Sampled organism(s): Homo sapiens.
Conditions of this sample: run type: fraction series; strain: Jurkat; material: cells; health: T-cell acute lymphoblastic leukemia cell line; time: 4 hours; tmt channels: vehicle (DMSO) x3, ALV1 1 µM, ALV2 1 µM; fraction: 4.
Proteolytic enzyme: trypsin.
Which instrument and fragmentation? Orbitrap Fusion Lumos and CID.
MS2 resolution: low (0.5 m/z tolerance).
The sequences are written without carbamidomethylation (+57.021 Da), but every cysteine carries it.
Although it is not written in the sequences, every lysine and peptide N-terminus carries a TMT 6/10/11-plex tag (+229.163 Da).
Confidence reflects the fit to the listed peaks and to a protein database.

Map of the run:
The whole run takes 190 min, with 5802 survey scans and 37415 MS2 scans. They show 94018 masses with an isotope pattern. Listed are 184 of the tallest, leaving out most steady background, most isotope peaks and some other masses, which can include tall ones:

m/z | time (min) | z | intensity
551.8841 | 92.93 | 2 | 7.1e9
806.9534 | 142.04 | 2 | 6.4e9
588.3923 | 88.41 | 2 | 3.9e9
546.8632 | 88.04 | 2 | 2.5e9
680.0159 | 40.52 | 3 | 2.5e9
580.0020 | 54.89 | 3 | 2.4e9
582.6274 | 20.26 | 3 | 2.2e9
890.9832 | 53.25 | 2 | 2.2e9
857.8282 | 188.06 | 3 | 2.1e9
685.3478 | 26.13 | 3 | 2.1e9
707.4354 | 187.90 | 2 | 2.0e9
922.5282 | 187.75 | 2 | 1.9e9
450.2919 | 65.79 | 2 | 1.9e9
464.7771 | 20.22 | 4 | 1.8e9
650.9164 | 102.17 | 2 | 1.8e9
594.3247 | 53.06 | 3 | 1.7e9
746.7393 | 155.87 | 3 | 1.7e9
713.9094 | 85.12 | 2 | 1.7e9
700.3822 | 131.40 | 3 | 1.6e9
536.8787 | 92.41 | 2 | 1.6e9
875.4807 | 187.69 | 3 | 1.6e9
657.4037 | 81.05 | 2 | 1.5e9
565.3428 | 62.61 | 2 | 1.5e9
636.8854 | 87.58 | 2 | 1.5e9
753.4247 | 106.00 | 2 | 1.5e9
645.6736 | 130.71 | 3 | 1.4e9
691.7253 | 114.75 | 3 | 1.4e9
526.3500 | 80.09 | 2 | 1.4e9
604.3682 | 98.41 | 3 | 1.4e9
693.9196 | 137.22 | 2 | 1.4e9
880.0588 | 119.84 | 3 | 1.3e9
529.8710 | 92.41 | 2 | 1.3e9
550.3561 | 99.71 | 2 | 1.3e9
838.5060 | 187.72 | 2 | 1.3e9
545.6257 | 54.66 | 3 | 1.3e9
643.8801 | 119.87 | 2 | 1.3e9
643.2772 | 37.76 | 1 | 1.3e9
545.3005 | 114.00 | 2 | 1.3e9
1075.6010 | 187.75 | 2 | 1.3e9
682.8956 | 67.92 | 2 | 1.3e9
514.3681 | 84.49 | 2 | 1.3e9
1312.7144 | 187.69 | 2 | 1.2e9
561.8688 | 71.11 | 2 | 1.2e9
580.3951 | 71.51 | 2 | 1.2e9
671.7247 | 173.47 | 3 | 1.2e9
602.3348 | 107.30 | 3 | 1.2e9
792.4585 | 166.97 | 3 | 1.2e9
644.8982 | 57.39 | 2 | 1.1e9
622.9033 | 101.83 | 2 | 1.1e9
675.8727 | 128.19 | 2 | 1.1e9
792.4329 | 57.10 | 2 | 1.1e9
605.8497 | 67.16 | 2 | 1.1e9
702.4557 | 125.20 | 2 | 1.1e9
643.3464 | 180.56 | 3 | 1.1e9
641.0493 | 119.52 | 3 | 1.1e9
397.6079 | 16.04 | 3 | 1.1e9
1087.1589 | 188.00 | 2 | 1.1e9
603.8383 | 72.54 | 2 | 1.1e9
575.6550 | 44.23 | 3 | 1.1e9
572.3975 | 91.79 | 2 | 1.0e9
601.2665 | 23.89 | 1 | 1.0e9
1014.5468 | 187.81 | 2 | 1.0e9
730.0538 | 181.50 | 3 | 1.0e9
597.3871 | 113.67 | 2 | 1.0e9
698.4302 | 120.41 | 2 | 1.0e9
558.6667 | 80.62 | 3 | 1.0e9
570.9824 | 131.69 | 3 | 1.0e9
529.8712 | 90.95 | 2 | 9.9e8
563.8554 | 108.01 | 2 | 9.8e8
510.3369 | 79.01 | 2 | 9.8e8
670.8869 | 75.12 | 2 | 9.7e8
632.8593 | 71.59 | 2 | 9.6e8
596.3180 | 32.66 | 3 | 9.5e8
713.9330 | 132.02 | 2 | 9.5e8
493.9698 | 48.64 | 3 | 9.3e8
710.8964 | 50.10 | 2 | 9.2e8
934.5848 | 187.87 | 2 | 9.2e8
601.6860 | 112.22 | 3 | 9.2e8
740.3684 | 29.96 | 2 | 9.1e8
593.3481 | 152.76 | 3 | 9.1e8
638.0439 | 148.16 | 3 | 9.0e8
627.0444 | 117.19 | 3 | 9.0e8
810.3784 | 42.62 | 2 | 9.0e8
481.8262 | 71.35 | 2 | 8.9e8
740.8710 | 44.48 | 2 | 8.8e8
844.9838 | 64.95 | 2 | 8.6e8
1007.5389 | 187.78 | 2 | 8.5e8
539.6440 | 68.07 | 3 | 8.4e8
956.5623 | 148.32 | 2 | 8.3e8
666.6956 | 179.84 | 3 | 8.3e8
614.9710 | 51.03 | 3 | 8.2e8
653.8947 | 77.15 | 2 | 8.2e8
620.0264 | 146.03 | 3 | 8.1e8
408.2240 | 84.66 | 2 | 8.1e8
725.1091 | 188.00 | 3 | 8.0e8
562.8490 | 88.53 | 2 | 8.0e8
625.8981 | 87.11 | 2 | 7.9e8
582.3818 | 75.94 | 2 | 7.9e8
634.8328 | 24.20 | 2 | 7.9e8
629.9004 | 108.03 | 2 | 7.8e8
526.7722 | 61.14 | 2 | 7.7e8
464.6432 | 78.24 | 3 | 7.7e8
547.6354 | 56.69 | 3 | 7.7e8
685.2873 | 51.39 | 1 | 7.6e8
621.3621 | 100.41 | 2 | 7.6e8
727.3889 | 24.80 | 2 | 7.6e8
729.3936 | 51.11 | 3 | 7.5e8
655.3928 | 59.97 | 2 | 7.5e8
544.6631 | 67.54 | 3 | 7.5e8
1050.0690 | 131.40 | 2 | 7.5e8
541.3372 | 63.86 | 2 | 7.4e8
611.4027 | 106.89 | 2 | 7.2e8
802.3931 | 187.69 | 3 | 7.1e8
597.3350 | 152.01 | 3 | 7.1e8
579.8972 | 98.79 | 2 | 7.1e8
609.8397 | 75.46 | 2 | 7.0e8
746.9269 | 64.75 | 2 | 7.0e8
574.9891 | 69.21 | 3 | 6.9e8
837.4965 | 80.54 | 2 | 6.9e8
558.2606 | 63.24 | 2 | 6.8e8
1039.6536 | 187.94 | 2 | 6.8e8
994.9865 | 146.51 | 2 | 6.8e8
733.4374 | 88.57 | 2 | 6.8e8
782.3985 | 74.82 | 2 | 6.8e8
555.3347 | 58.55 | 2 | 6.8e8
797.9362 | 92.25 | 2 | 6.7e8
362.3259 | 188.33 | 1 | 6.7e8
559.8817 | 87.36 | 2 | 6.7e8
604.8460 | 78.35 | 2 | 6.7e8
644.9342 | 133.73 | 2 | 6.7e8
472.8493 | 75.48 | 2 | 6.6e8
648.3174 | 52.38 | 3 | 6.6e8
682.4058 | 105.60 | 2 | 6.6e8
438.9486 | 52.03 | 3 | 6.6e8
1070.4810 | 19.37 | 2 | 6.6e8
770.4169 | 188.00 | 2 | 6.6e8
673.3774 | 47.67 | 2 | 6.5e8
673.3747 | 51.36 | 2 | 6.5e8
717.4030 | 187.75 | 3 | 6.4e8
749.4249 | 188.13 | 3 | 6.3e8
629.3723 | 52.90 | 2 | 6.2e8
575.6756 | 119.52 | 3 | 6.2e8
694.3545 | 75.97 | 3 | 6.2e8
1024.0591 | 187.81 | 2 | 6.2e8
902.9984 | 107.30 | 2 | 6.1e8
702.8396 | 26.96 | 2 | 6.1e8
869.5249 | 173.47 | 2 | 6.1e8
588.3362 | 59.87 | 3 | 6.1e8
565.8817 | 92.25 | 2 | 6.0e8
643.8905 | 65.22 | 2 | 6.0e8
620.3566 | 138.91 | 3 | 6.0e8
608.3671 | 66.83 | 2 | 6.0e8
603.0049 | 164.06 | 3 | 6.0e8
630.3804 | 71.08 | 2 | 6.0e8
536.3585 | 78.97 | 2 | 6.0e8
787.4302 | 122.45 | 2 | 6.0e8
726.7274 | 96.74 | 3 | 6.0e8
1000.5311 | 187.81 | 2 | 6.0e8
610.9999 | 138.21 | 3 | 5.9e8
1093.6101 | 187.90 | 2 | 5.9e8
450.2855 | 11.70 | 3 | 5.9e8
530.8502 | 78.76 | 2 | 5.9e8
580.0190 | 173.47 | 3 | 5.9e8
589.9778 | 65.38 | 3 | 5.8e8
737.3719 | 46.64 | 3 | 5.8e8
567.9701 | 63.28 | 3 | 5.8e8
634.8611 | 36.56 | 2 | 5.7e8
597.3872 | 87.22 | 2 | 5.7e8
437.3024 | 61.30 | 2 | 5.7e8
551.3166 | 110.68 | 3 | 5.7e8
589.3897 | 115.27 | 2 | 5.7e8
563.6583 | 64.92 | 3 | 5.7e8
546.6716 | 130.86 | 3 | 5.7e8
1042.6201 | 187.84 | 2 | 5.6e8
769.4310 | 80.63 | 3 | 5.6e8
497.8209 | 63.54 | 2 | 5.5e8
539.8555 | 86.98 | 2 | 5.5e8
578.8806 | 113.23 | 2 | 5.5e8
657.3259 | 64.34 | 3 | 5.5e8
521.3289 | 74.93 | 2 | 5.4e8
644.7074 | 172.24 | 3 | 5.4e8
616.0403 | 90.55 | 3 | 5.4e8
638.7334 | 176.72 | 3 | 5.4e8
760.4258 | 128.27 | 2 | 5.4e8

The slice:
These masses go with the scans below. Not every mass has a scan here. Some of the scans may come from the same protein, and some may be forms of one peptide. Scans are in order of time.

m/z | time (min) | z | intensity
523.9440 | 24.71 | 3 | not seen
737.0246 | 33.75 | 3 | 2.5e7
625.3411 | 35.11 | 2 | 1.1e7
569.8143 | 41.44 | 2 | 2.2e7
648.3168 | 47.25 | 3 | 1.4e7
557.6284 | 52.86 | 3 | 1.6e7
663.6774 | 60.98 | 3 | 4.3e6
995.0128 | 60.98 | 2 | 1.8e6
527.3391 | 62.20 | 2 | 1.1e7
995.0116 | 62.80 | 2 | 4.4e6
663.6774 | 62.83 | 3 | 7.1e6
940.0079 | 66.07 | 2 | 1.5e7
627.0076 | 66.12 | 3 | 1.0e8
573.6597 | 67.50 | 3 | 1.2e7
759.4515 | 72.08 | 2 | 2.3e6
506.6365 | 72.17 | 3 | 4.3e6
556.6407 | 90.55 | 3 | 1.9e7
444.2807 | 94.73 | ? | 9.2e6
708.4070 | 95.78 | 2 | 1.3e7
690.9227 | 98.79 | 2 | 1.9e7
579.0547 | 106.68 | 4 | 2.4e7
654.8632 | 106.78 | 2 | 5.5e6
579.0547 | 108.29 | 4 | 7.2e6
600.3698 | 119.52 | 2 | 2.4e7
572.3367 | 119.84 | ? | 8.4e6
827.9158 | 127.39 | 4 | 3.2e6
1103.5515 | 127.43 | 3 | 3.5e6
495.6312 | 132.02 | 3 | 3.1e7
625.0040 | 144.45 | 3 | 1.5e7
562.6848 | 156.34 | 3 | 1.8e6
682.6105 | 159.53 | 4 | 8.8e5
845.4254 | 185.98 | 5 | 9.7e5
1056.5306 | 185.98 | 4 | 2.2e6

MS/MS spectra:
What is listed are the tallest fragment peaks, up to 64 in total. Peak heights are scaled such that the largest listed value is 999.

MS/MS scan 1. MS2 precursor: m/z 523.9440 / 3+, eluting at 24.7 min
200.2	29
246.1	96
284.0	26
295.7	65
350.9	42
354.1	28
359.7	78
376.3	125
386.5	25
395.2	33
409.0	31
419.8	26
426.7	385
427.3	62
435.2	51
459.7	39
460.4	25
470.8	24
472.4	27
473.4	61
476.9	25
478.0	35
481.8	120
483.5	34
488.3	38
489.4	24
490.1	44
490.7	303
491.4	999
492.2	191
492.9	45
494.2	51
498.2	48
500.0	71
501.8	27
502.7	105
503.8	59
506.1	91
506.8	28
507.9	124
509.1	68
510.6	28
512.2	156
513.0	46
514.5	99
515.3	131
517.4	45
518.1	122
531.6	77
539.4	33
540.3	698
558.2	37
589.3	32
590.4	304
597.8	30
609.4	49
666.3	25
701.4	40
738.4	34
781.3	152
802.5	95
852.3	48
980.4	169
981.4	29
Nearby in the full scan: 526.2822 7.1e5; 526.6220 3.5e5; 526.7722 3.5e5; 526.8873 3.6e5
Best hit: EYSGDAQVDK
ID confidence: near certain
Ion assignments: 376.3 y1+, 491.4 y2+, 246.1 y2++, 590.4 y3+, 609.4 b3+, 666.3 b4+, 781.3 b5+, 852.3 b6+, 426.7 b6++, 980.4 b7+, 490.7 b7++, 540.3 b8++, 518.1 prec-H2O+++, 492.2 y2+ 13C, 981.4 b7+ 13C

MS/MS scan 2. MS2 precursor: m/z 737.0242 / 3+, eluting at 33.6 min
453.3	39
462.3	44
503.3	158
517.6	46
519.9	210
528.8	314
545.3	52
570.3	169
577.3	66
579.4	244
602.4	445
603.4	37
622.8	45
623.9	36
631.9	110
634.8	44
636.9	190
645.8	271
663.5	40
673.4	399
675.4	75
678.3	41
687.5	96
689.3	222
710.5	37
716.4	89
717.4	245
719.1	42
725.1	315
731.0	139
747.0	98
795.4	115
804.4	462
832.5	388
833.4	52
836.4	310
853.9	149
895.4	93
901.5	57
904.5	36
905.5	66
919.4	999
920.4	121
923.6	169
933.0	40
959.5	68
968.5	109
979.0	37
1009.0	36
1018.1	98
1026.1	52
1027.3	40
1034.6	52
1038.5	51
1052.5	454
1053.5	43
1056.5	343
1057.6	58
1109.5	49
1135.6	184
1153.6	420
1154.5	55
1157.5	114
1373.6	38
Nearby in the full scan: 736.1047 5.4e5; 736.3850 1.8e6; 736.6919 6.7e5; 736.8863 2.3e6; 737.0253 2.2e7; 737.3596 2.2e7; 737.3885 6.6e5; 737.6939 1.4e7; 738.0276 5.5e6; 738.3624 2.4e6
Best hit: DSLGAYSETHSDDVTQVR
ID confidence: near certain
Ion assignments: 503.3 y4+, 717.4 y6+, 832.5 y7+, 919.4 y8+, 1056.5 y9+, 528.8 y9++, 1157.5 y10+, 579.4 y10++, 1373.6 y12+, 687.5 y12++, 933.0 y17++, 545.3 b3+, 673.4 b5+, 836.4 b6+, 923.6 b7+, 1052.5 b8+, 1153.6 b9+, 577.3 b9++, 645.8 b10++, 689.3 b11++, 747.0 b12++, 853.9 b14++, 904.5 b15++, 968.5 b16++, 1018.1 b17++, 901.5 y8-H2O+, 1038.5 y9-H2O+, 519.9 y9-H2O++, 570.3 y10-H2O++, 634.8 y11-H2O++, 905.5 b7-H2O+, 1034.6 b8-H2O+, 1135.6 b9-H2O+, 636.9 b10-H2O++, 959.5 b16-H2O++, 1009.0 b17-H2O++, 602.4 y5+ or b4+, 795.4 b13-H2O++ or y14-H2O++, 804.4 y14++ or b13++, 895.4 a7+ or b15-H2O++, 731.0 prec-H2O+++, 833.4 y7+ 13C, 920.4 y8+ 13C, 1053.5 b8+ 13C, 1057.6 y9+ 13C, 1154.5 b9+ 13C

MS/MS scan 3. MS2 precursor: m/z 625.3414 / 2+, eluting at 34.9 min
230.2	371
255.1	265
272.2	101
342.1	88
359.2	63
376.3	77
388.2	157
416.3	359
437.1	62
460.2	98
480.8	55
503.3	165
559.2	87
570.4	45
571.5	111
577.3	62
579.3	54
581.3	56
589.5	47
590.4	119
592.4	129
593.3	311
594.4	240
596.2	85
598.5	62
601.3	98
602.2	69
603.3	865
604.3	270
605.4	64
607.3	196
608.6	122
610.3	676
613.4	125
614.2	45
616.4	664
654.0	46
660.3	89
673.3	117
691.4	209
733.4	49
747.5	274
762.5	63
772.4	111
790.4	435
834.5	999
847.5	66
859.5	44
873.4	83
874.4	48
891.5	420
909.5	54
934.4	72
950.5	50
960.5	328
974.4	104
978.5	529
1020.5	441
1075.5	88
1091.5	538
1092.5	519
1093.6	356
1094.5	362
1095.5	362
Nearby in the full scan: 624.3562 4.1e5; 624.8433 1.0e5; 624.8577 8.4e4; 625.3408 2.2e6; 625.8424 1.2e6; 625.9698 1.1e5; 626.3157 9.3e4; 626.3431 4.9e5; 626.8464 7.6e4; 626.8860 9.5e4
Best hit: WSSTVTSPR
ID confidence: near certain
Ion assignments: 272.2 y2+, 359.2 y3+, 460.2 y4+, 559.2 y5+, 660.3 y6+, 747.5 y7+, 834.5 y8+, 416.3 b1+, 503.3 b2+, 590.4 b3+, 691.4 b4+, 790.4 b5+, 891.5 b6+, 978.5 b7+, 1075.5 b8+, 255.1 y2-NH3+, 342.1 y3-NH3+, 673.3 b4-H2O+, 772.4 b5-H2O+, 873.4 b6-H2O+, 960.5 b7-H2O+, 388.2 a1+, 762.5 a5+, 950.5 a7+, 616.4 prec-H2O++, 874.4 b6-H2O+ 13C

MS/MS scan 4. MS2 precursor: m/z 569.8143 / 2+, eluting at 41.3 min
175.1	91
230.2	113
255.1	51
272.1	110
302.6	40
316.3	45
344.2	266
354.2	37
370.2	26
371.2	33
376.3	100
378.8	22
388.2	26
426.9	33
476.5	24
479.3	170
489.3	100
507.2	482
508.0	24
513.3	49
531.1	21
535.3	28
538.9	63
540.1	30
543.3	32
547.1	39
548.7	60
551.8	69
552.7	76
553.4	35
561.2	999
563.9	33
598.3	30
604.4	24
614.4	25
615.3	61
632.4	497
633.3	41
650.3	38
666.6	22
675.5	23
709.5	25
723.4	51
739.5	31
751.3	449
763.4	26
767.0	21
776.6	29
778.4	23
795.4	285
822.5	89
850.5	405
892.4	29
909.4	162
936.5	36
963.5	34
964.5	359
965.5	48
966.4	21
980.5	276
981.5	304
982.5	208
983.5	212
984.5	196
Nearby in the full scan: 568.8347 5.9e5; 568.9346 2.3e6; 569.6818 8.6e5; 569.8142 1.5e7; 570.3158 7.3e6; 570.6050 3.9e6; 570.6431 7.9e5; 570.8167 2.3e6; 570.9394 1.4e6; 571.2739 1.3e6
Best hit: NYPFVNR
ID confidence: near certain
Ion assignments: 175.1 y1+, 388.2 y3+, 535.3 y4+, 632.4 y5+, 795.4 y6+, 344.2 b1+, 507.2 b2+, 604.4 b3+, 751.3 b4+, 850.5 b5+, 964.5 b6+, 272.1 y2-NH3+, 370.2 y3-H2O+, 371.2 y3-NH3+, 615.3 y5-NH3+, 778.4 y6-NH3+, 489.3 b2-H2O+, 316.3 a1+, 479.3 a2+, 723.4 a4+, 822.5 a5+, 936.5 a6+, 561.2 prec-H2O++, 633.3 y5+ 13C, 965.5 b6+ 13C

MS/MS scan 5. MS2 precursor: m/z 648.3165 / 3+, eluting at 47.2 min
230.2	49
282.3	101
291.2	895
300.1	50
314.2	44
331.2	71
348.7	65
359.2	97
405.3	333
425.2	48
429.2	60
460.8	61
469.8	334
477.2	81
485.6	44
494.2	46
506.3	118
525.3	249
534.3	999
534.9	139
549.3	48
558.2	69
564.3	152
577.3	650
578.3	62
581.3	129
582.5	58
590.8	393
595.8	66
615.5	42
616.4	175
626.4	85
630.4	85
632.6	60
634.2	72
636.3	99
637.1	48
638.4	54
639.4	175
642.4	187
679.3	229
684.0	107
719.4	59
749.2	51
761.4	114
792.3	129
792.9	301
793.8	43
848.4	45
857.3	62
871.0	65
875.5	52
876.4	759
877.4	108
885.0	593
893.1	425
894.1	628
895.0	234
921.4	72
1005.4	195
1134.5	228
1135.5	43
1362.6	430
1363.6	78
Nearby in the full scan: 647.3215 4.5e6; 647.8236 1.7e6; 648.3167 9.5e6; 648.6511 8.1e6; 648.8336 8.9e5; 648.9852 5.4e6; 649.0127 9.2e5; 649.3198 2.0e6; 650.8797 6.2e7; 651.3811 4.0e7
Best hit: EFAPSDEELDSYRR
ID confidence: near certain
Ion assignments: 494.2 y3+, 581.3 y4+, 291.2 y4++, 348.7 y5++, 405.3 y6++, 469.8 y7++, 534.3 y8++, 684.0 y11++, 719.4 y12++, 792.9 y13++, 359.2 b1+, 506.3 b2+, 577.3 b3+, 761.4 b5+, 876.4 b6+, 1005.4 b7+, 1134.5 b8+, 1362.6 b10+, 885.0 b13++, 314.2 y2-NH3+, 477.2 y3-NH3+, 564.3 y4-NH3+, 679.3 y5-NH3+, 792.3 y6-NH3+, 921.4 y7-NH3+, 460.8 y7-H2O++, 525.3 y8-H2O++, 626.4 y10-H2O++, 549.3 a3+, 848.4 a6+, 642.4 prec-H2O+++, 578.3 b3+ 13C, 582.5 y4+ 13C, 877.4 b6+ 13C, 1135.5 b8+ 13C, 1363.6 b10+ 13C

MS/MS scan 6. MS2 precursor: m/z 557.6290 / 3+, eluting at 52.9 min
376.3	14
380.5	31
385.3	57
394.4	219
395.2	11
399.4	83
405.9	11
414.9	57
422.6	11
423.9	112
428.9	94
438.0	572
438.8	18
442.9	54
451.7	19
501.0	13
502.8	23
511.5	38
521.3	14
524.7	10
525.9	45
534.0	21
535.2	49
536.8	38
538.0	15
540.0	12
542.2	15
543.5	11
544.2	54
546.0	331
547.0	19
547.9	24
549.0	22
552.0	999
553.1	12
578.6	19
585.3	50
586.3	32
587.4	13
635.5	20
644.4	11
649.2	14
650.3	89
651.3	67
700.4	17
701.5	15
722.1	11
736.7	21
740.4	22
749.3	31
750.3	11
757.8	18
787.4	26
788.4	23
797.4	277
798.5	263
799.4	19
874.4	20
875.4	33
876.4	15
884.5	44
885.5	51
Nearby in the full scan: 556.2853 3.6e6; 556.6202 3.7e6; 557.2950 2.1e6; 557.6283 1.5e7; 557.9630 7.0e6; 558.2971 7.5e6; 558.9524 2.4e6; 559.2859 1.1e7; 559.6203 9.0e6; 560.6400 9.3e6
Best hit: ASFDHSPDSLPLR
ID confidence: near certain
Ion assignments: 385.3 y3+, 585.3 y5+, 797.4 y7+, 399.4 y7++, 884.5 y8+, 442.9 y8++, 511.5 y9++, 650.3 b4+, 787.4 b5+, 394.4 b5++, 874.4 b6+, 438.0 b6++, 428.9 b6-H2O++ or y11+++, 552.0 prec-H2O+++

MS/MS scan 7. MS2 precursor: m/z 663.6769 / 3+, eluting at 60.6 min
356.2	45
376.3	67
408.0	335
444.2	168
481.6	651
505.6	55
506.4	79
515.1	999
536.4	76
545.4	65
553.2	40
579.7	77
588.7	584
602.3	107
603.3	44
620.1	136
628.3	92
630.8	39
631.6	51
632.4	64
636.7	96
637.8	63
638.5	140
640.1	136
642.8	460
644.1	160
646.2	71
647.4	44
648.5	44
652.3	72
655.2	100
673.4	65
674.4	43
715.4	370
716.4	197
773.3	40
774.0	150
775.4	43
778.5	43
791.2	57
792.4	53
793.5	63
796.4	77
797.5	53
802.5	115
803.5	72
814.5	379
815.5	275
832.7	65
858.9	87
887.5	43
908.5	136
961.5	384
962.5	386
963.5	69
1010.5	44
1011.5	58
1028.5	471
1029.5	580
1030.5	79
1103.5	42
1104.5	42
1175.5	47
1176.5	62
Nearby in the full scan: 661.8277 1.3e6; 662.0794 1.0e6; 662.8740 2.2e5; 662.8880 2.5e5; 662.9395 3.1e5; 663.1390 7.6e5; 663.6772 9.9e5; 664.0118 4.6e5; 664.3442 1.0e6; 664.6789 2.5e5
Best hit: NEEIVM[Oxidation]PEEQTGLVR
ID confidence: near certain
Ion assignments: 444.2 y4+, 545.4 y5+, 673.4 y6+, 802.5 y7+, 1028.5 y9+, 515.1 y9++, 1175.5 y10+, 588.7 y10++, 602.3 b3+, 715.4 b4+, 814.5 b5+, 961.5 b6+, 1010.5 y9-H2O+, 1011.5 y9-NH3+, 796.4 b5-H2O+, 603.3 b3+ 13C, 716.4 b4+ 13C, 803.5 y7+ 13C

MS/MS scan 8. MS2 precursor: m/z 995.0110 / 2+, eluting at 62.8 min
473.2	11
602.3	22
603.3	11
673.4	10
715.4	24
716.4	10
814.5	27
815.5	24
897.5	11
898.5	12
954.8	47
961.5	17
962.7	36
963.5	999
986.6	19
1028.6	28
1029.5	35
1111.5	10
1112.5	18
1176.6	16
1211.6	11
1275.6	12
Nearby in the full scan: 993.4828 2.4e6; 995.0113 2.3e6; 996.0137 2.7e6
Same neutral mass as scan 7, at another charge, but 2 min later. Recurring here: scan 7's b3+, b4+, b5+, b6+, y6+ and y9+.
Best hit: NEEIVM[Oxidation]PEEQTGLVR
ID confidence: very likely
Ion assignments: 673.4 y6+, 1028.6 y9+, 602.3 b3+, 715.4 b4+, 814.5 b5+, 961.5 b6+, 603.3 b3+ 13C, 716.4 b4+ 13C

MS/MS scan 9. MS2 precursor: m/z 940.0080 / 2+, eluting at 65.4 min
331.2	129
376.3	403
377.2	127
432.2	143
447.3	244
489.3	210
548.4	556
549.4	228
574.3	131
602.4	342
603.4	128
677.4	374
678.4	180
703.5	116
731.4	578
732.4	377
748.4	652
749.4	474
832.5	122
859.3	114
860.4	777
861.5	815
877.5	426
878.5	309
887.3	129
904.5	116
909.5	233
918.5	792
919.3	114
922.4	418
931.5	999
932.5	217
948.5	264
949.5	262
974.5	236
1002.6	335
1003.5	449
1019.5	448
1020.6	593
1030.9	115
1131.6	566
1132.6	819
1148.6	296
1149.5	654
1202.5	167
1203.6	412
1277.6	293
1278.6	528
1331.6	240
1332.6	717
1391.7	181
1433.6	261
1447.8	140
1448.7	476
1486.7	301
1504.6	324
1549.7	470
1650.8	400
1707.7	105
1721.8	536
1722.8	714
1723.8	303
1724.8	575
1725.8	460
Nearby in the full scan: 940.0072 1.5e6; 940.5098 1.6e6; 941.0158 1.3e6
Best hit: TTGLEEAAEAETAK
ID confidence: near certain
Ion assignments: 376.3 y1+, 447.3 y2+, 548.4 y3+, 677.4 y4+, 748.4 y5+, 877.5 y6+, 948.5 y7+, 1019.5 y8+, 1148.6 y9+, 1277.6 y10+, 1447.8 y12+, 331.2 b1+, 432.2 b2+, 489.3 b3+, 602.4 b4+, 731.4 b5+, 860.4 b6+, 1002.6 b8+, 1131.6 b9+, 1202.5 b10+, 1331.6 b11+, 574.3 a4+, 703.5 a5+, 832.5 a6+, 377.2 y1+ 13C, 549.4 y3+ 13C, 603.4 b4+ 13C, 678.4 y4+ 13C, 878.5 y6+ 13C

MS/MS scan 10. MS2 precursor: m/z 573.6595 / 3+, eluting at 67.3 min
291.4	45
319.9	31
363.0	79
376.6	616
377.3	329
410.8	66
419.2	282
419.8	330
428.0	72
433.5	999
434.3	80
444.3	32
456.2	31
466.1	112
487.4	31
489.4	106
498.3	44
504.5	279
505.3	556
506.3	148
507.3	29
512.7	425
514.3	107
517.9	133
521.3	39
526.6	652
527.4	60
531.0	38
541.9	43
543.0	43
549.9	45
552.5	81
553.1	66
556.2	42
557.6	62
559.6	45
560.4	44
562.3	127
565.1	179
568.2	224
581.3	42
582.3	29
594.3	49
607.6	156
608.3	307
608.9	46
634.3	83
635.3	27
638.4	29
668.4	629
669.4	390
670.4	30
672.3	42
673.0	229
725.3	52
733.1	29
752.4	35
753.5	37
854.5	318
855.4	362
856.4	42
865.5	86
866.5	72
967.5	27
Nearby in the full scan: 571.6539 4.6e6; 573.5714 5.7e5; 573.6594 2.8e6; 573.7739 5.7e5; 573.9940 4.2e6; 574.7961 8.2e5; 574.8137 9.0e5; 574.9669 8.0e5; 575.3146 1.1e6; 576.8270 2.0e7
Best hit: TLHGNIWYEK
ID confidence: near certain
Ion assignments: 505.3 y2+, 668.4 y3+, 854.5 y4+, 967.5 y5+, 444.3 b2+, 581.3 b3+, 752.4 b5+, 376.6 b5++, 865.5 b6+, 433.5 b6++, 526.6 b7++, 608.3 b8++, 487.4 y2-H2O+, 506.3 y2+ 13C

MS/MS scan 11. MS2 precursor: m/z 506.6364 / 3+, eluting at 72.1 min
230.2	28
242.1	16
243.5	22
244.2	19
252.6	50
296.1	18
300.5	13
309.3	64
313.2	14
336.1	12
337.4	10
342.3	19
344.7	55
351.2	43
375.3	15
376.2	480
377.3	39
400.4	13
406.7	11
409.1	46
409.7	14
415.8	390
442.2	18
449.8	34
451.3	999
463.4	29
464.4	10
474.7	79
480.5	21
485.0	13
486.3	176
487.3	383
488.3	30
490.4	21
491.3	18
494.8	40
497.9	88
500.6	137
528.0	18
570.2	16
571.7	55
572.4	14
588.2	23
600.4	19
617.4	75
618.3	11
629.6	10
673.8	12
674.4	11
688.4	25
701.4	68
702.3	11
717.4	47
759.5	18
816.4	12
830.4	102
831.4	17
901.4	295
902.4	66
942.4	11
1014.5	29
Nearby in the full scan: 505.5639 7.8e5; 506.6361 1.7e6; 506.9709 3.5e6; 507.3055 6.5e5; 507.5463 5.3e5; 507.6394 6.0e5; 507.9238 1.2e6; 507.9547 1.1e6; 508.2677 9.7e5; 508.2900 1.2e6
Best hit: AADTIEALQK
ID confidence: near certain
Ion assignments: 376.2 y1+, 252.6 y2++, 617.4 y3+, 309.3 y3++, 688.4 y4+, 344.7 y4++, 487.3 b3+, 588.2 b4+, 701.4 b5+, 351.2 b5++, 830.4 b6+, 415.8 b6++, 901.4 b7+, 451.3 b7++, 1014.5 b8+, 486.3 y2-H2O+, 500.6 prec-H2O+++, 377.3 y1+ 13C, 488.3 b3+ 13C, 618.3 y3+ 13C, 702.3 b5+ 13C, 831.4 b6+ 13C, 902.4 b7+ 13C

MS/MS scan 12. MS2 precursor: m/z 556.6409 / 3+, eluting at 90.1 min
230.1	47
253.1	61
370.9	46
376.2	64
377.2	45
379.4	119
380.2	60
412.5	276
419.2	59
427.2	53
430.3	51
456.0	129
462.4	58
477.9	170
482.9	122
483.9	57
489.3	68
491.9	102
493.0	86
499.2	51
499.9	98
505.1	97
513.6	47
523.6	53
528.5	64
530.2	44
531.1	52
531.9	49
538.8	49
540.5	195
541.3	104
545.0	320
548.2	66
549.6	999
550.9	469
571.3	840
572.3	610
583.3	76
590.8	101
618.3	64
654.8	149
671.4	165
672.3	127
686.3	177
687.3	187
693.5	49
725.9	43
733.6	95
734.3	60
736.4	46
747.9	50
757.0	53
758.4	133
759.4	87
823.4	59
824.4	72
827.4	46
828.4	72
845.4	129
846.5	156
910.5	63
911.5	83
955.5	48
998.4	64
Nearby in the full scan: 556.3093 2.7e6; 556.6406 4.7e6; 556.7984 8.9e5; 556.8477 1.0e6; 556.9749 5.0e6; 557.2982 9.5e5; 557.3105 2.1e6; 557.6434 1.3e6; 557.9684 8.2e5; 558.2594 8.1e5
Best hit: LSQLSSHDPLWR
ID confidence: near certain
Ion assignments: 571.3 y4+, 686.3 y5+, 823.4 y6+, 412.5 y6++, 910.5 y7+, 456.0 y7++, 499.2 y8++, 430.3 b2+, 671.4 b4+, 758.4 b5+, 845.4 b6+, 491.9 b7++, 549.6 b8++, 827.4 b6-H2O+, 482.9 b7-H2O++, 540.5 b8-H2O++, 530.2 a3+, 550.9 prec-H2O+++

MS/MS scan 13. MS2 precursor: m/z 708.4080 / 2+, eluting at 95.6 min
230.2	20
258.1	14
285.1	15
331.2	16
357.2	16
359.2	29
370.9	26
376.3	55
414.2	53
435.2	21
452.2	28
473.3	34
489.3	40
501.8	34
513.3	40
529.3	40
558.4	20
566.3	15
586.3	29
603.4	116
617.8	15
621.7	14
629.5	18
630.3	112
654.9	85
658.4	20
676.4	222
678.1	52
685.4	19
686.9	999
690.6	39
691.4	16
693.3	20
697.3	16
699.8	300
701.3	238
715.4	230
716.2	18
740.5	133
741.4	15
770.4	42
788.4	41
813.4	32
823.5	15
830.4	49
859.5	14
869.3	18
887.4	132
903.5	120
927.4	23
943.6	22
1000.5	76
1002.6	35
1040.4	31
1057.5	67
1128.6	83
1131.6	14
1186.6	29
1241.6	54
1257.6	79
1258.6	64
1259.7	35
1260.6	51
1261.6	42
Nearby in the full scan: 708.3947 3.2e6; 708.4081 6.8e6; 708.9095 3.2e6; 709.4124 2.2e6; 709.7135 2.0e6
Best hit: ENLDSVIQIR
ID confidence: near certain
Ion assignments: 529.3 y4+, 715.4 y6+, 830.4 y7+, 943.6 y8+, 1057.5 y9+, 359.2 b1+, 473.3 b2+, 586.3 b3+, 701.3 b4+, 788.4 b5+, 887.4 b6+, 1000.5 b7+, 1128.6 b8+, 1241.6 b9+, 813.4 y7-NH3+, 770.4 b5-H2O+, 699.8 prec-H2O++, 716.2 y6+ 13C

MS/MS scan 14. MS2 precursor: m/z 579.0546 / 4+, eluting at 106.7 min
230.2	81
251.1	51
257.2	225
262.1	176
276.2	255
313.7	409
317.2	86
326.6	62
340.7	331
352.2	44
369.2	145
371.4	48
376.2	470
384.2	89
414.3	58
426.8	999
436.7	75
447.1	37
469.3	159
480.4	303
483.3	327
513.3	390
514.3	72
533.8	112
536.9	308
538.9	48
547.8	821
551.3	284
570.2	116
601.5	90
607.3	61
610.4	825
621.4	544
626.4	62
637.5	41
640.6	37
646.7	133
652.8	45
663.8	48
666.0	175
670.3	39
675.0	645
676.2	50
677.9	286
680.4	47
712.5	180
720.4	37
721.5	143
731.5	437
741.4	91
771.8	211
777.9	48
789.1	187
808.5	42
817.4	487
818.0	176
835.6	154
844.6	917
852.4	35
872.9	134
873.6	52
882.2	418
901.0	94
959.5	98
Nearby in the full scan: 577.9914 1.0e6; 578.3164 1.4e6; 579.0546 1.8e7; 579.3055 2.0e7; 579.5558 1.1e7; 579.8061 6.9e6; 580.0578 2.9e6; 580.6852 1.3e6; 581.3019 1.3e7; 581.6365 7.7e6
Best hit: SPHEGDLEFISMDLHK
ID confidence: near certain
Ion assignments: 376.2 y1+, 513.3 y2+, 257.2 y2++, 626.4 y3+, 313.7 y3++, 741.4 y4+, 371.4 y4++, 436.7 y5++, 959.5 y6+, 480.4 y6++, 536.9 y7++, 610.4 y8++, 675.0 y9++, 731.5 y10++, 789.1 y11++, 817.4 y12++, 882.2 y13++, 317.2 b1+, 414.3 b2+, 551.3 b3+, 276.2 b3++, 680.4 b4+, 340.7 b4++, 369.2 b5++, 852.4 b6+, 426.8 b6++, 483.3 b7++, 547.8 b8++, 621.4 b9++, 677.9 b10++, 721.5 b11++, 844.6 b13++, 901.0 b14++, 646.7 b15+++, 601.5 y8-H2O++, 666.0 y9-H2O++, 808.5 y12-H2O++, 712.5 b11-H2O++, 777.9 b12-H2O++, 835.6 b13-H2O++, 514.3 y2+ 13C

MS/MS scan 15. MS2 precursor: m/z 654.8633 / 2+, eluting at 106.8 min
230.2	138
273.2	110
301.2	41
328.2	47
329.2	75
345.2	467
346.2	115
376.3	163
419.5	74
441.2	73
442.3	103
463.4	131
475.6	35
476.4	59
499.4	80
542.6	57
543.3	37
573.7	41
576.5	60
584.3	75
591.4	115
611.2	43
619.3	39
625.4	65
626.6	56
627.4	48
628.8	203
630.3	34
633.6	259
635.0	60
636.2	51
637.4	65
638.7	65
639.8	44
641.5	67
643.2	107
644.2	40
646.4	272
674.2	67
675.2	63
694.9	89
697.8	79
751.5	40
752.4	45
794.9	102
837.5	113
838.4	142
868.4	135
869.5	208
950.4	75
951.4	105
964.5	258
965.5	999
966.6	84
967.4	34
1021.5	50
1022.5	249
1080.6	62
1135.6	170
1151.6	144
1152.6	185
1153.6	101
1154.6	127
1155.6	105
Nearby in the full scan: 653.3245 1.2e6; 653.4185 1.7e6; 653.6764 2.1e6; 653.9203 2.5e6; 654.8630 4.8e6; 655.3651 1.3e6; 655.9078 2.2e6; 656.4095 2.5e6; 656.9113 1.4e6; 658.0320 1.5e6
Best hit: DPTMYLALR
ID confidence: near certain
Ion assignments: 964.5 y8+, 345.2 b1+, 442.3 b2+, 543.3 b3+, 674.2 b4+, 837.5 b5+, 950.4 b6+, 1021.5 b7+

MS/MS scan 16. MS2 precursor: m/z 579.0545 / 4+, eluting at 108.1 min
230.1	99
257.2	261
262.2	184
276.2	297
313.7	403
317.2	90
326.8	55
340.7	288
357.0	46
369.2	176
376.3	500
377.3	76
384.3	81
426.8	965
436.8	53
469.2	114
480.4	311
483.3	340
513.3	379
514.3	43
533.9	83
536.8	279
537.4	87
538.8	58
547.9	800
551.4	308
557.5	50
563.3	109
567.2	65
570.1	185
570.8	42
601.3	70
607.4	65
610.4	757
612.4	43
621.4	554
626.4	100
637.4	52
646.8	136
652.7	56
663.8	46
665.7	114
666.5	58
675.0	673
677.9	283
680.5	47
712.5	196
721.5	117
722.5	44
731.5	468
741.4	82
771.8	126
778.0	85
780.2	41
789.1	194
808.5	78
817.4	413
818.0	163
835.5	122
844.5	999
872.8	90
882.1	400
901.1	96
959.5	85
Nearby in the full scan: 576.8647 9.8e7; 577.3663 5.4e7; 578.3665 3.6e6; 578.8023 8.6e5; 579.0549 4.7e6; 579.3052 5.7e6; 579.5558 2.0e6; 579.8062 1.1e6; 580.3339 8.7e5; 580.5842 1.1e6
The same precursor as scan 14. Shared peaks include scan 14's y6++, y7++, y8++, y9++, y10++, y11++, y12++ and y13++.
Best hit: SPHEGDLEFISMDLHK
ID confidence: near certain
Ion assignments: 376.3 y1+, 513.3 y2+, 257.2 y2++, 626.4 y3+, 313.7 y3++, 741.4 y4+, 436.8 y5++, 959.5 y6+, 480.4 y6++, 536.8 y7++, 610.4 y8++, 675.0 y9++, 731.5 y10++, 789.1 y11++, 817.4 y12++, 882.1 y13++, 317.2 b1+, 551.4 b3+, 276.2 b3++, 680.5 b4+, 340.7 b4++, 369.2 b5++, 426.8 b6++, 483.3 b7++, 547.9 b8++, 621.4 b9++, 677.9 b10++, 721.5 b11++, 844.5 b13++, 901.1 b14++, 646.8 b15+++, 601.3 y8-H2O++, 808.5 y12-H2O++, 538.8 b8-H2O++, 612.4 b9-H2O++, 712.5 b11-H2O++, 778.0 b12-H2O++, 835.5 b13-H2O++, 377.3 y1+ 13C, 514.3 y2+ 13C

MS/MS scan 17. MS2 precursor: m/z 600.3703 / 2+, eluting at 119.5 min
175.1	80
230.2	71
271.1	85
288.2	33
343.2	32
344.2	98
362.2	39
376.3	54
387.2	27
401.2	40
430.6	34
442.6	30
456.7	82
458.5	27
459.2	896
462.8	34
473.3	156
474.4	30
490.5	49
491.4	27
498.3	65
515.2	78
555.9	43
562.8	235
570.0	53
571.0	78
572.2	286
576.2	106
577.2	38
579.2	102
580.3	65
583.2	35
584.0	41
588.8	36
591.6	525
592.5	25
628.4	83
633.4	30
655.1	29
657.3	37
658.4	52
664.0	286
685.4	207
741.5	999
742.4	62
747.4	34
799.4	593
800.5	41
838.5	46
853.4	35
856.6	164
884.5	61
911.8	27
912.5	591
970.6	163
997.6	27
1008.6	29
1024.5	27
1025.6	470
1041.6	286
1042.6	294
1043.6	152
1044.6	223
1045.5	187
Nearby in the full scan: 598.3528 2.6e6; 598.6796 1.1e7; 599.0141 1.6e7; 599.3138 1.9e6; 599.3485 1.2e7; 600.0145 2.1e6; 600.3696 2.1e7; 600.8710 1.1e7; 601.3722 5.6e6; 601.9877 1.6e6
Best hit: NDLLNIIR
ID confidence: near certain
Ion assignments: 175.1 y1+, 288.2 y2+, 401.2 y3+, 515.2 y4+, 628.4 y5+, 741.5 y6+, 856.6 y7+, 344.2 b1+, 459.2 b2+, 572.2 b3+, 685.4 b4+, 799.4 b5+, 912.5 b6+, 1025.6 b7+, 271.1 y2-NH3+, 498.3 y4-NH3+, 838.5 y7-H2O+, 1008.6 b7-NH3+, 884.5 a6+, 997.6 a7+, 591.6 prec-H2O++, 742.4 y6+ 13C, 800.5 b5+ 13C

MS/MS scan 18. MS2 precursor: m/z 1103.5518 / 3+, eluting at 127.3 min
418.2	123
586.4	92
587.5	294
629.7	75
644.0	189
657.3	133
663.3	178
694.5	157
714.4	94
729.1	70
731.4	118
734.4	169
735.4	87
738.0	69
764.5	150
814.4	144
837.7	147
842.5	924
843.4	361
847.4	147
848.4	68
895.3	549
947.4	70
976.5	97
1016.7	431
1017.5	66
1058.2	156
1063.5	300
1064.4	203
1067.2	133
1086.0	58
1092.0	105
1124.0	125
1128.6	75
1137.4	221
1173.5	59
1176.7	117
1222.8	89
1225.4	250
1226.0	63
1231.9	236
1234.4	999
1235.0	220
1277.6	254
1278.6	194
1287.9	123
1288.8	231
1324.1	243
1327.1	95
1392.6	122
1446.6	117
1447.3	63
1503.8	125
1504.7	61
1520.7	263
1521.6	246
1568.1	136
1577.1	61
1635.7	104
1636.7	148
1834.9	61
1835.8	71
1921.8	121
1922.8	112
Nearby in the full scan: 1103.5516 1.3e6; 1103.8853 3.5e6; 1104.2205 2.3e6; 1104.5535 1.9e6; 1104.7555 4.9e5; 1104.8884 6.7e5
Best hit: STPAAGQPPHLTSAQDQDTISELASCLQR
ID confidence: near certain
Ion assignments: 663.3 y5+, 734.4 y6+, 847.4 y7+, 976.5 y8+, 1063.5 y9+, 1176.7 y10+, 1277.6 y11+, 1392.6 y12+, 1520.7 y13+, 1635.7 y14+, 1834.9 y16+, 1921.8 y17+, 1137.4 y20++, 1234.4 y22++, 1327.1 y24++, 418.2 b2+, 586.4 b4+, 657.3 b5+, 714.4 b6+, 842.5 b7+, 1173.5 b10+, 587.5 b10++, 644.0 b11++, 694.5 b12++, 738.0 b13++, 837.7 b15++, 895.3 b16++, 1016.7 b18++, 1067.2 b19++, 1124.0 b20++, 1231.9 b22++, 1324.1 b24++, 1447.3 b26++, 1503.8 b27++, 1568.1 b28++, 764.5 b14-H2O++, 1058.2 b19-H2O++, 1222.8 b22-H2O++, 735.4 y6+ 13C, 843.4 b7+ 13C, 848.4 y7+ 13C, 1064.4 y9+ 13C, 1278.6 y11+ 13C, 1521.6 y13+ 13C, 1835.8 y16+ 13C, 1922.8 y17+ 13C

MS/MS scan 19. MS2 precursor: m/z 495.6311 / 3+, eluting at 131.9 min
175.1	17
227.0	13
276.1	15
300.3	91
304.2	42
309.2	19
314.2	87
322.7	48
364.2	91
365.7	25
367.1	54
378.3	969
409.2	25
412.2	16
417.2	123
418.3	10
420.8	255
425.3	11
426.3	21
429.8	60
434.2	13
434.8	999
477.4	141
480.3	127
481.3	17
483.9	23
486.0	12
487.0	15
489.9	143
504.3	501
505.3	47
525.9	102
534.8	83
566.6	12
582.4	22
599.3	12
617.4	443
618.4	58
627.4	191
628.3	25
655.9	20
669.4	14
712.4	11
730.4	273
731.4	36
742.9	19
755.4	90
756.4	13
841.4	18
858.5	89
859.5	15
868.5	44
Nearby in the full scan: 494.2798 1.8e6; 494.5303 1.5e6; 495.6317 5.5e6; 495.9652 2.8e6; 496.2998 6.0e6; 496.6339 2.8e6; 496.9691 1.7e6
Best hit: HLFQLLSIER
ID confidence: near certain
Ion assignments: 304.2 y2+, 417.2 y3+, 504.3 y4+, 617.4 y5+, 730.4 y6+, 365.7 y6++, 858.5 y7+, 429.8 y7++, 367.1 b1+, 480.3 b2+, 627.4 b3+, 314.2 b3++, 755.4 b4+, 378.3 b4++, 868.5 b5+, 434.8 b5++, 534.8 b7++, 655.9 b9++, 300.3 y5-H2O++, 420.8 y7-H2O++, 525.9 b7-H2O++, 582.4 b8-H2O++, 489.9 prec-H2O+++, 418.3 y3+ 13C, 481.3 b2+ 13C, 505.3 y4+ 13C, 618.4 y5+ 13C, 628.3 b3+ 13C, 731.4 y6+ 13C, 756.4 b4+ 13C, 859.5 y7+ 13C

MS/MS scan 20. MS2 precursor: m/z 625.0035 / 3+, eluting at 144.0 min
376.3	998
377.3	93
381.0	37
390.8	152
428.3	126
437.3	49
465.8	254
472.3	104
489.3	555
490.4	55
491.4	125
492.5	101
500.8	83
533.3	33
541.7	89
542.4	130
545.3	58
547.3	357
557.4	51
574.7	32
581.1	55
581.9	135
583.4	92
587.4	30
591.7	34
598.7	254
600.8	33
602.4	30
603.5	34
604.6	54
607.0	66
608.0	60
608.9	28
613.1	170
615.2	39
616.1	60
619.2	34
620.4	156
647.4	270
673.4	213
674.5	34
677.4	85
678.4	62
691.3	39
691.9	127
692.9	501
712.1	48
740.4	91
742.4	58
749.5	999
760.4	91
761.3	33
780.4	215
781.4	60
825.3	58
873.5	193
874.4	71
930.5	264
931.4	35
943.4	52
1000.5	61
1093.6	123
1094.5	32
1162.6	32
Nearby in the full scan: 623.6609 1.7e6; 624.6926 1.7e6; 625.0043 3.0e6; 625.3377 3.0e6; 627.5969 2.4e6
Best hit: SDLQSLGYCMLK
ID confidence: near certain
Ion assignments: 376.3 y1+, 489.3 y2+, 620.4 y3+, 780.4 y4+, 390.8 y4++, 943.4 y5+, 1000.5 y6+, 500.8 y6++, 557.4 y7++, 600.8 y8++, 545.3 b3+, 673.4 b4+, 760.4 b5+, 873.5 b6+, 437.3 b6++, 930.5 b7+, 465.8 b7++, 1093.6 b8+, 547.3 b8++, 692.9 b10++, 749.5 b11++, 602.4 y3-H2O+, 603.5 y3-NH3+, 742.4 b5-H2O+, 428.3 b6-H2O++, 740.4 b11-H2O++, 472.3 y2-NH3+ or y5++, 377.3 y1+ 13C, 490.4 y2+ 13C, 674.5 b4+ 13C, 761.3 b5+ 13C, 781.4 y4+ 13C, 874.4 b6+ 13C, 931.4 b7+ 13C, 1094.5 b8+ 13C

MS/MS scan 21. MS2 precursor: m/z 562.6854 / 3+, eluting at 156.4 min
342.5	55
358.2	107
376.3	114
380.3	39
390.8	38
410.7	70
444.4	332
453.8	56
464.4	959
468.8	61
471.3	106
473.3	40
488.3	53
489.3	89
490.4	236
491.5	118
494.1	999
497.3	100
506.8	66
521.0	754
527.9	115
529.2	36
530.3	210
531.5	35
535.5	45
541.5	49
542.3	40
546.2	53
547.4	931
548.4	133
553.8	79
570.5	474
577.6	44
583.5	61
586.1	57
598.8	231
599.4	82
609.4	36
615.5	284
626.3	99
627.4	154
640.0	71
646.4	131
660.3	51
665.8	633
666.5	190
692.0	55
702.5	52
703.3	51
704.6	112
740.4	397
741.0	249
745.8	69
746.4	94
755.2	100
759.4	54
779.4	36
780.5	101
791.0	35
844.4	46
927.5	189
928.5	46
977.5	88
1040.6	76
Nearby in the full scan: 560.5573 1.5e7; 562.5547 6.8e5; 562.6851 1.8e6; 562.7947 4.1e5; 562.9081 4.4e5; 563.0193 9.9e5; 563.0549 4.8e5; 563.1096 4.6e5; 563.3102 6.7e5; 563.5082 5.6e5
Best hit: VQIPIM[Oxidation]LVGNK
ID confidence: near certain
Ion assignments: 376.3 y1+, 490.4 y2+, 547.4 y3+, 646.4 y4+, 380.3 y5++, 453.8 y6++, 615.5 y9++, 780.5 b5+, 390.8 b5++, 927.5 b6+, 464.4 b6++, 1040.6 b7+, 521.0 b7++, 598.8 b9++, 358.2 y1-H2O+, 473.3 y2-NH3+, 530.3 y3-NH3+, 570.5 b8++ or b3+, 531.5 y3-NH3+ 13C, 548.4 y3+ 13C, 928.5 b6+ 13C

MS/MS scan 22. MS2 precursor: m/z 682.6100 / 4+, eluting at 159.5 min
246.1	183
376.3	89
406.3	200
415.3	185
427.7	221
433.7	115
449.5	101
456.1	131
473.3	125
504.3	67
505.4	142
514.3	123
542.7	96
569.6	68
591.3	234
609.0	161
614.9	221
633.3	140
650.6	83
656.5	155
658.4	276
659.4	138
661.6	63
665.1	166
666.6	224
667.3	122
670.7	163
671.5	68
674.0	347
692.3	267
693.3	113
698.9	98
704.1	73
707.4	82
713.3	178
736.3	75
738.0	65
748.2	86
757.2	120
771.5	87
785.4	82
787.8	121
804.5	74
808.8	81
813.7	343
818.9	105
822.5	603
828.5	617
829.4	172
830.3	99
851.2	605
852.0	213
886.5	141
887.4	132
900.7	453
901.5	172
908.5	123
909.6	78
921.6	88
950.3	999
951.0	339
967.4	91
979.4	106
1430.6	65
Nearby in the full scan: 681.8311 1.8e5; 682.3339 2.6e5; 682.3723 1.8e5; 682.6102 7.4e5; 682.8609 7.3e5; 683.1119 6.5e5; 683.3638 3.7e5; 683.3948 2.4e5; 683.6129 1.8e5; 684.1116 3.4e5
Best hit: ILMAIDSELVDRDVVHTSEEAR
ID confidence: near certain
Ion assignments: 246.1 y2+, 504.3 y4+, 591.3 y5+, 692.3 y6+, 829.4 y7+, 415.3 y7++, 514.3 y9++, 433.7 y11+++, 707.4 y12++, 757.2 y13++, 813.7 y14++, 921.6 y16++, 614.9 y16+++, 979.4 y17++, 658.4 b4+, 771.5 b5+, 886.5 b6+, 851.2 b13++, 900.7 b14++, 950.3 b15++, 713.3 b17+++, 828.5 b20+++, 804.5 y14-H2O++, 659.4 b4+ 13C, 693.3 y6+ 13C, 830.3 y7+ 13C

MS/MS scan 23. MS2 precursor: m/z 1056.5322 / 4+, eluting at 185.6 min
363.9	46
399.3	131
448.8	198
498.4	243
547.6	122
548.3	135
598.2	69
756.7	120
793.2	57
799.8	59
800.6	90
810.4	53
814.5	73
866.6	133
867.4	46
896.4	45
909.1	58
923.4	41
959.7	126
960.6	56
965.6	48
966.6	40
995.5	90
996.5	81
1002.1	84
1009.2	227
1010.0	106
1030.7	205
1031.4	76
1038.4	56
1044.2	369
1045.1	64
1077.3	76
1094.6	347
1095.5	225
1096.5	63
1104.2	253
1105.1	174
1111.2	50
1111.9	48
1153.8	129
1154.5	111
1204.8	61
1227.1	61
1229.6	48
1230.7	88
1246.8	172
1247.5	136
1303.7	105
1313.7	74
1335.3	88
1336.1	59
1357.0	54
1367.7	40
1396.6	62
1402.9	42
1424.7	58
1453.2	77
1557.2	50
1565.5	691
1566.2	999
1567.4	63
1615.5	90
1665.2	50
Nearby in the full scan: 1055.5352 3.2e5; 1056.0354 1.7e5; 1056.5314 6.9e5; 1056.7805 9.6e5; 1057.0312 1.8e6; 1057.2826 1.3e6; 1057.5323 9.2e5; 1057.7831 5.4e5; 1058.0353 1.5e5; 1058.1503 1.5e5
Best hit: CAHQAVVVPQGGGQLWVFGGEFASPNGEQFYHYK
ID confidence: very likely
Ion assignments: 756.7 y10++, 909.1 y13++, 1002.1 y15++, 1030.7 y16++, 1104.2 y17++, 1153.8 y18++, 1246.8 y19++, 1565.5 y26++, 1044.2 y26+++, 598.2 b3+, 363.9 b4++, 399.3 b5++, 896.4 b6+, 448.8 b6++, 995.5 b7+, 498.4 b7++, 1094.6 b8+, 547.6 b8++, 866.6 b15++, 959.7 b16++, 1009.2 b17++, 1111.2 b19++, 1357.0 b24++, 1095.5 b8+ 13C

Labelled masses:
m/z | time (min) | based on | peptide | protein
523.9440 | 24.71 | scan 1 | EYSGDAQVDK | PHF20
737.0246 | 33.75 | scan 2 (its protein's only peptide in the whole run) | DSLGAYSETHSDDVTQVR | WDR89 (rests on one peptide)
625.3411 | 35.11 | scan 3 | WSSTVTSPR | VRK3
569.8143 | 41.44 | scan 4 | NYPFVNR | TERF2
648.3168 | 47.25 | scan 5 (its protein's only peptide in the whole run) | EFAPSDEELDSYRR | SPAG7 (rests on one peptide)
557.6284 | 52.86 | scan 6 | ASFDHSPDSLPLR | KDM1B
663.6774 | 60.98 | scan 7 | NEEIVM[Oxidation]PEEQTGLVR | GBF1
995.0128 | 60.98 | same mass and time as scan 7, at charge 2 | NEEIVM[Oxidation]PEEQTGLVR | GBF1
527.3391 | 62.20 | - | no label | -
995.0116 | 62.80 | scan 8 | NEEIVM[Oxidation]PEEQTGLVR | GBF1
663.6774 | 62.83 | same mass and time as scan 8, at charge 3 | NEEIVM[Oxidation]PEEQTGLVR | GBF1
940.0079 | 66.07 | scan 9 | TTGLEEAAEAETAK | SRPK2
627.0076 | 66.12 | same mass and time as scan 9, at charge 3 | TTGLEEAAEAETAK | SRPK2
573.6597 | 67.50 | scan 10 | TLHGNIWYEK | VPS13A
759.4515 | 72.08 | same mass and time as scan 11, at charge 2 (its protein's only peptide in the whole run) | AADTIEALQK | ATP11A (rests on one peptide)
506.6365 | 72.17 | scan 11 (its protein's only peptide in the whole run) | AADTIEALQK | ATP11A (rests on one peptide)
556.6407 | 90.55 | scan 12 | LSQLSSHDPLWR | FBXO3
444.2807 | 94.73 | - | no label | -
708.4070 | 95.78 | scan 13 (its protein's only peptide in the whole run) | ENLDSVIQIR | FKBPL (rests on one peptide)
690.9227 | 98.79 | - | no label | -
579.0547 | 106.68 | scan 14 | SPHEGDLEFISMDLHK | VRK3
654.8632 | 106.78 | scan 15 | DPTMYLALR | KDM1B
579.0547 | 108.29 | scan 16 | SPHEGDLEFISMDLHK | VRK3
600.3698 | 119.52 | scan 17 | NDLLNIIR | TERF2
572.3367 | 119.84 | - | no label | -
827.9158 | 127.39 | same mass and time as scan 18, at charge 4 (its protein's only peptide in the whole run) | STPAAGQPPHLTSAQDQDTISELASCLQR | CDT1 (rests on one peptide)
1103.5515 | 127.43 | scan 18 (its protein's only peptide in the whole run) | STPAAGQPPHLTSAQDQDTISELASCLQR | CDT1 (rests on one peptide)
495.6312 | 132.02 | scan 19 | HLFQLLSIER | GBF1
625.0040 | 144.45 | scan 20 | SDLQSLGYCMLK | VRK3
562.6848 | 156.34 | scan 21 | VQIPIM[Oxidation]LVGNK | RHEB
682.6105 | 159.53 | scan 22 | ILMAIDSELVDRDVVHTSEEAR | XPOT
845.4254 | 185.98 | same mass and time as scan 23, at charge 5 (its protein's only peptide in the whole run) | CAHQAVVVPQGGGQLWVFGGEFASPNGEQFYHYK | KLHDC4 (rests on one peptide)
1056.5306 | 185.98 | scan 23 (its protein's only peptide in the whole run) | CAHQAVVVPQGGGQLWVFGGEFASPNGEQFYHYK | KLHDC4 (rests on one peptide)

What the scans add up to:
- Scans 3, 14, 16 and 20: 3 peptides of Serine/threonine-protein kinase VRK3 (VRK3, Q8IV63). These scans cover residues 65-73, 348-363 and 371-382 of its 474 residues.
- Scans 4 and 17: 2 peptides of Telomeric repeat-binding factor 2 (TERF2, Q15554). These scans cover residues 235-242 and 518-524 of its 542 residues.
- Scans 6 and 15: 2 peptides of Lysine-specific histone demethylase 2 (KDM1B, Q8NB78). These scans cover residues 12-24 and 303-311 of its 822 residues.
- Scans 7, 8 and 19: 2 peptides of Golgi-specific brefeldin A-resistance guanine nucleotide exchange factor 1 (GBF1, Q92538). These scans cover residues 461-470 and 882-896 of its 1860 residues.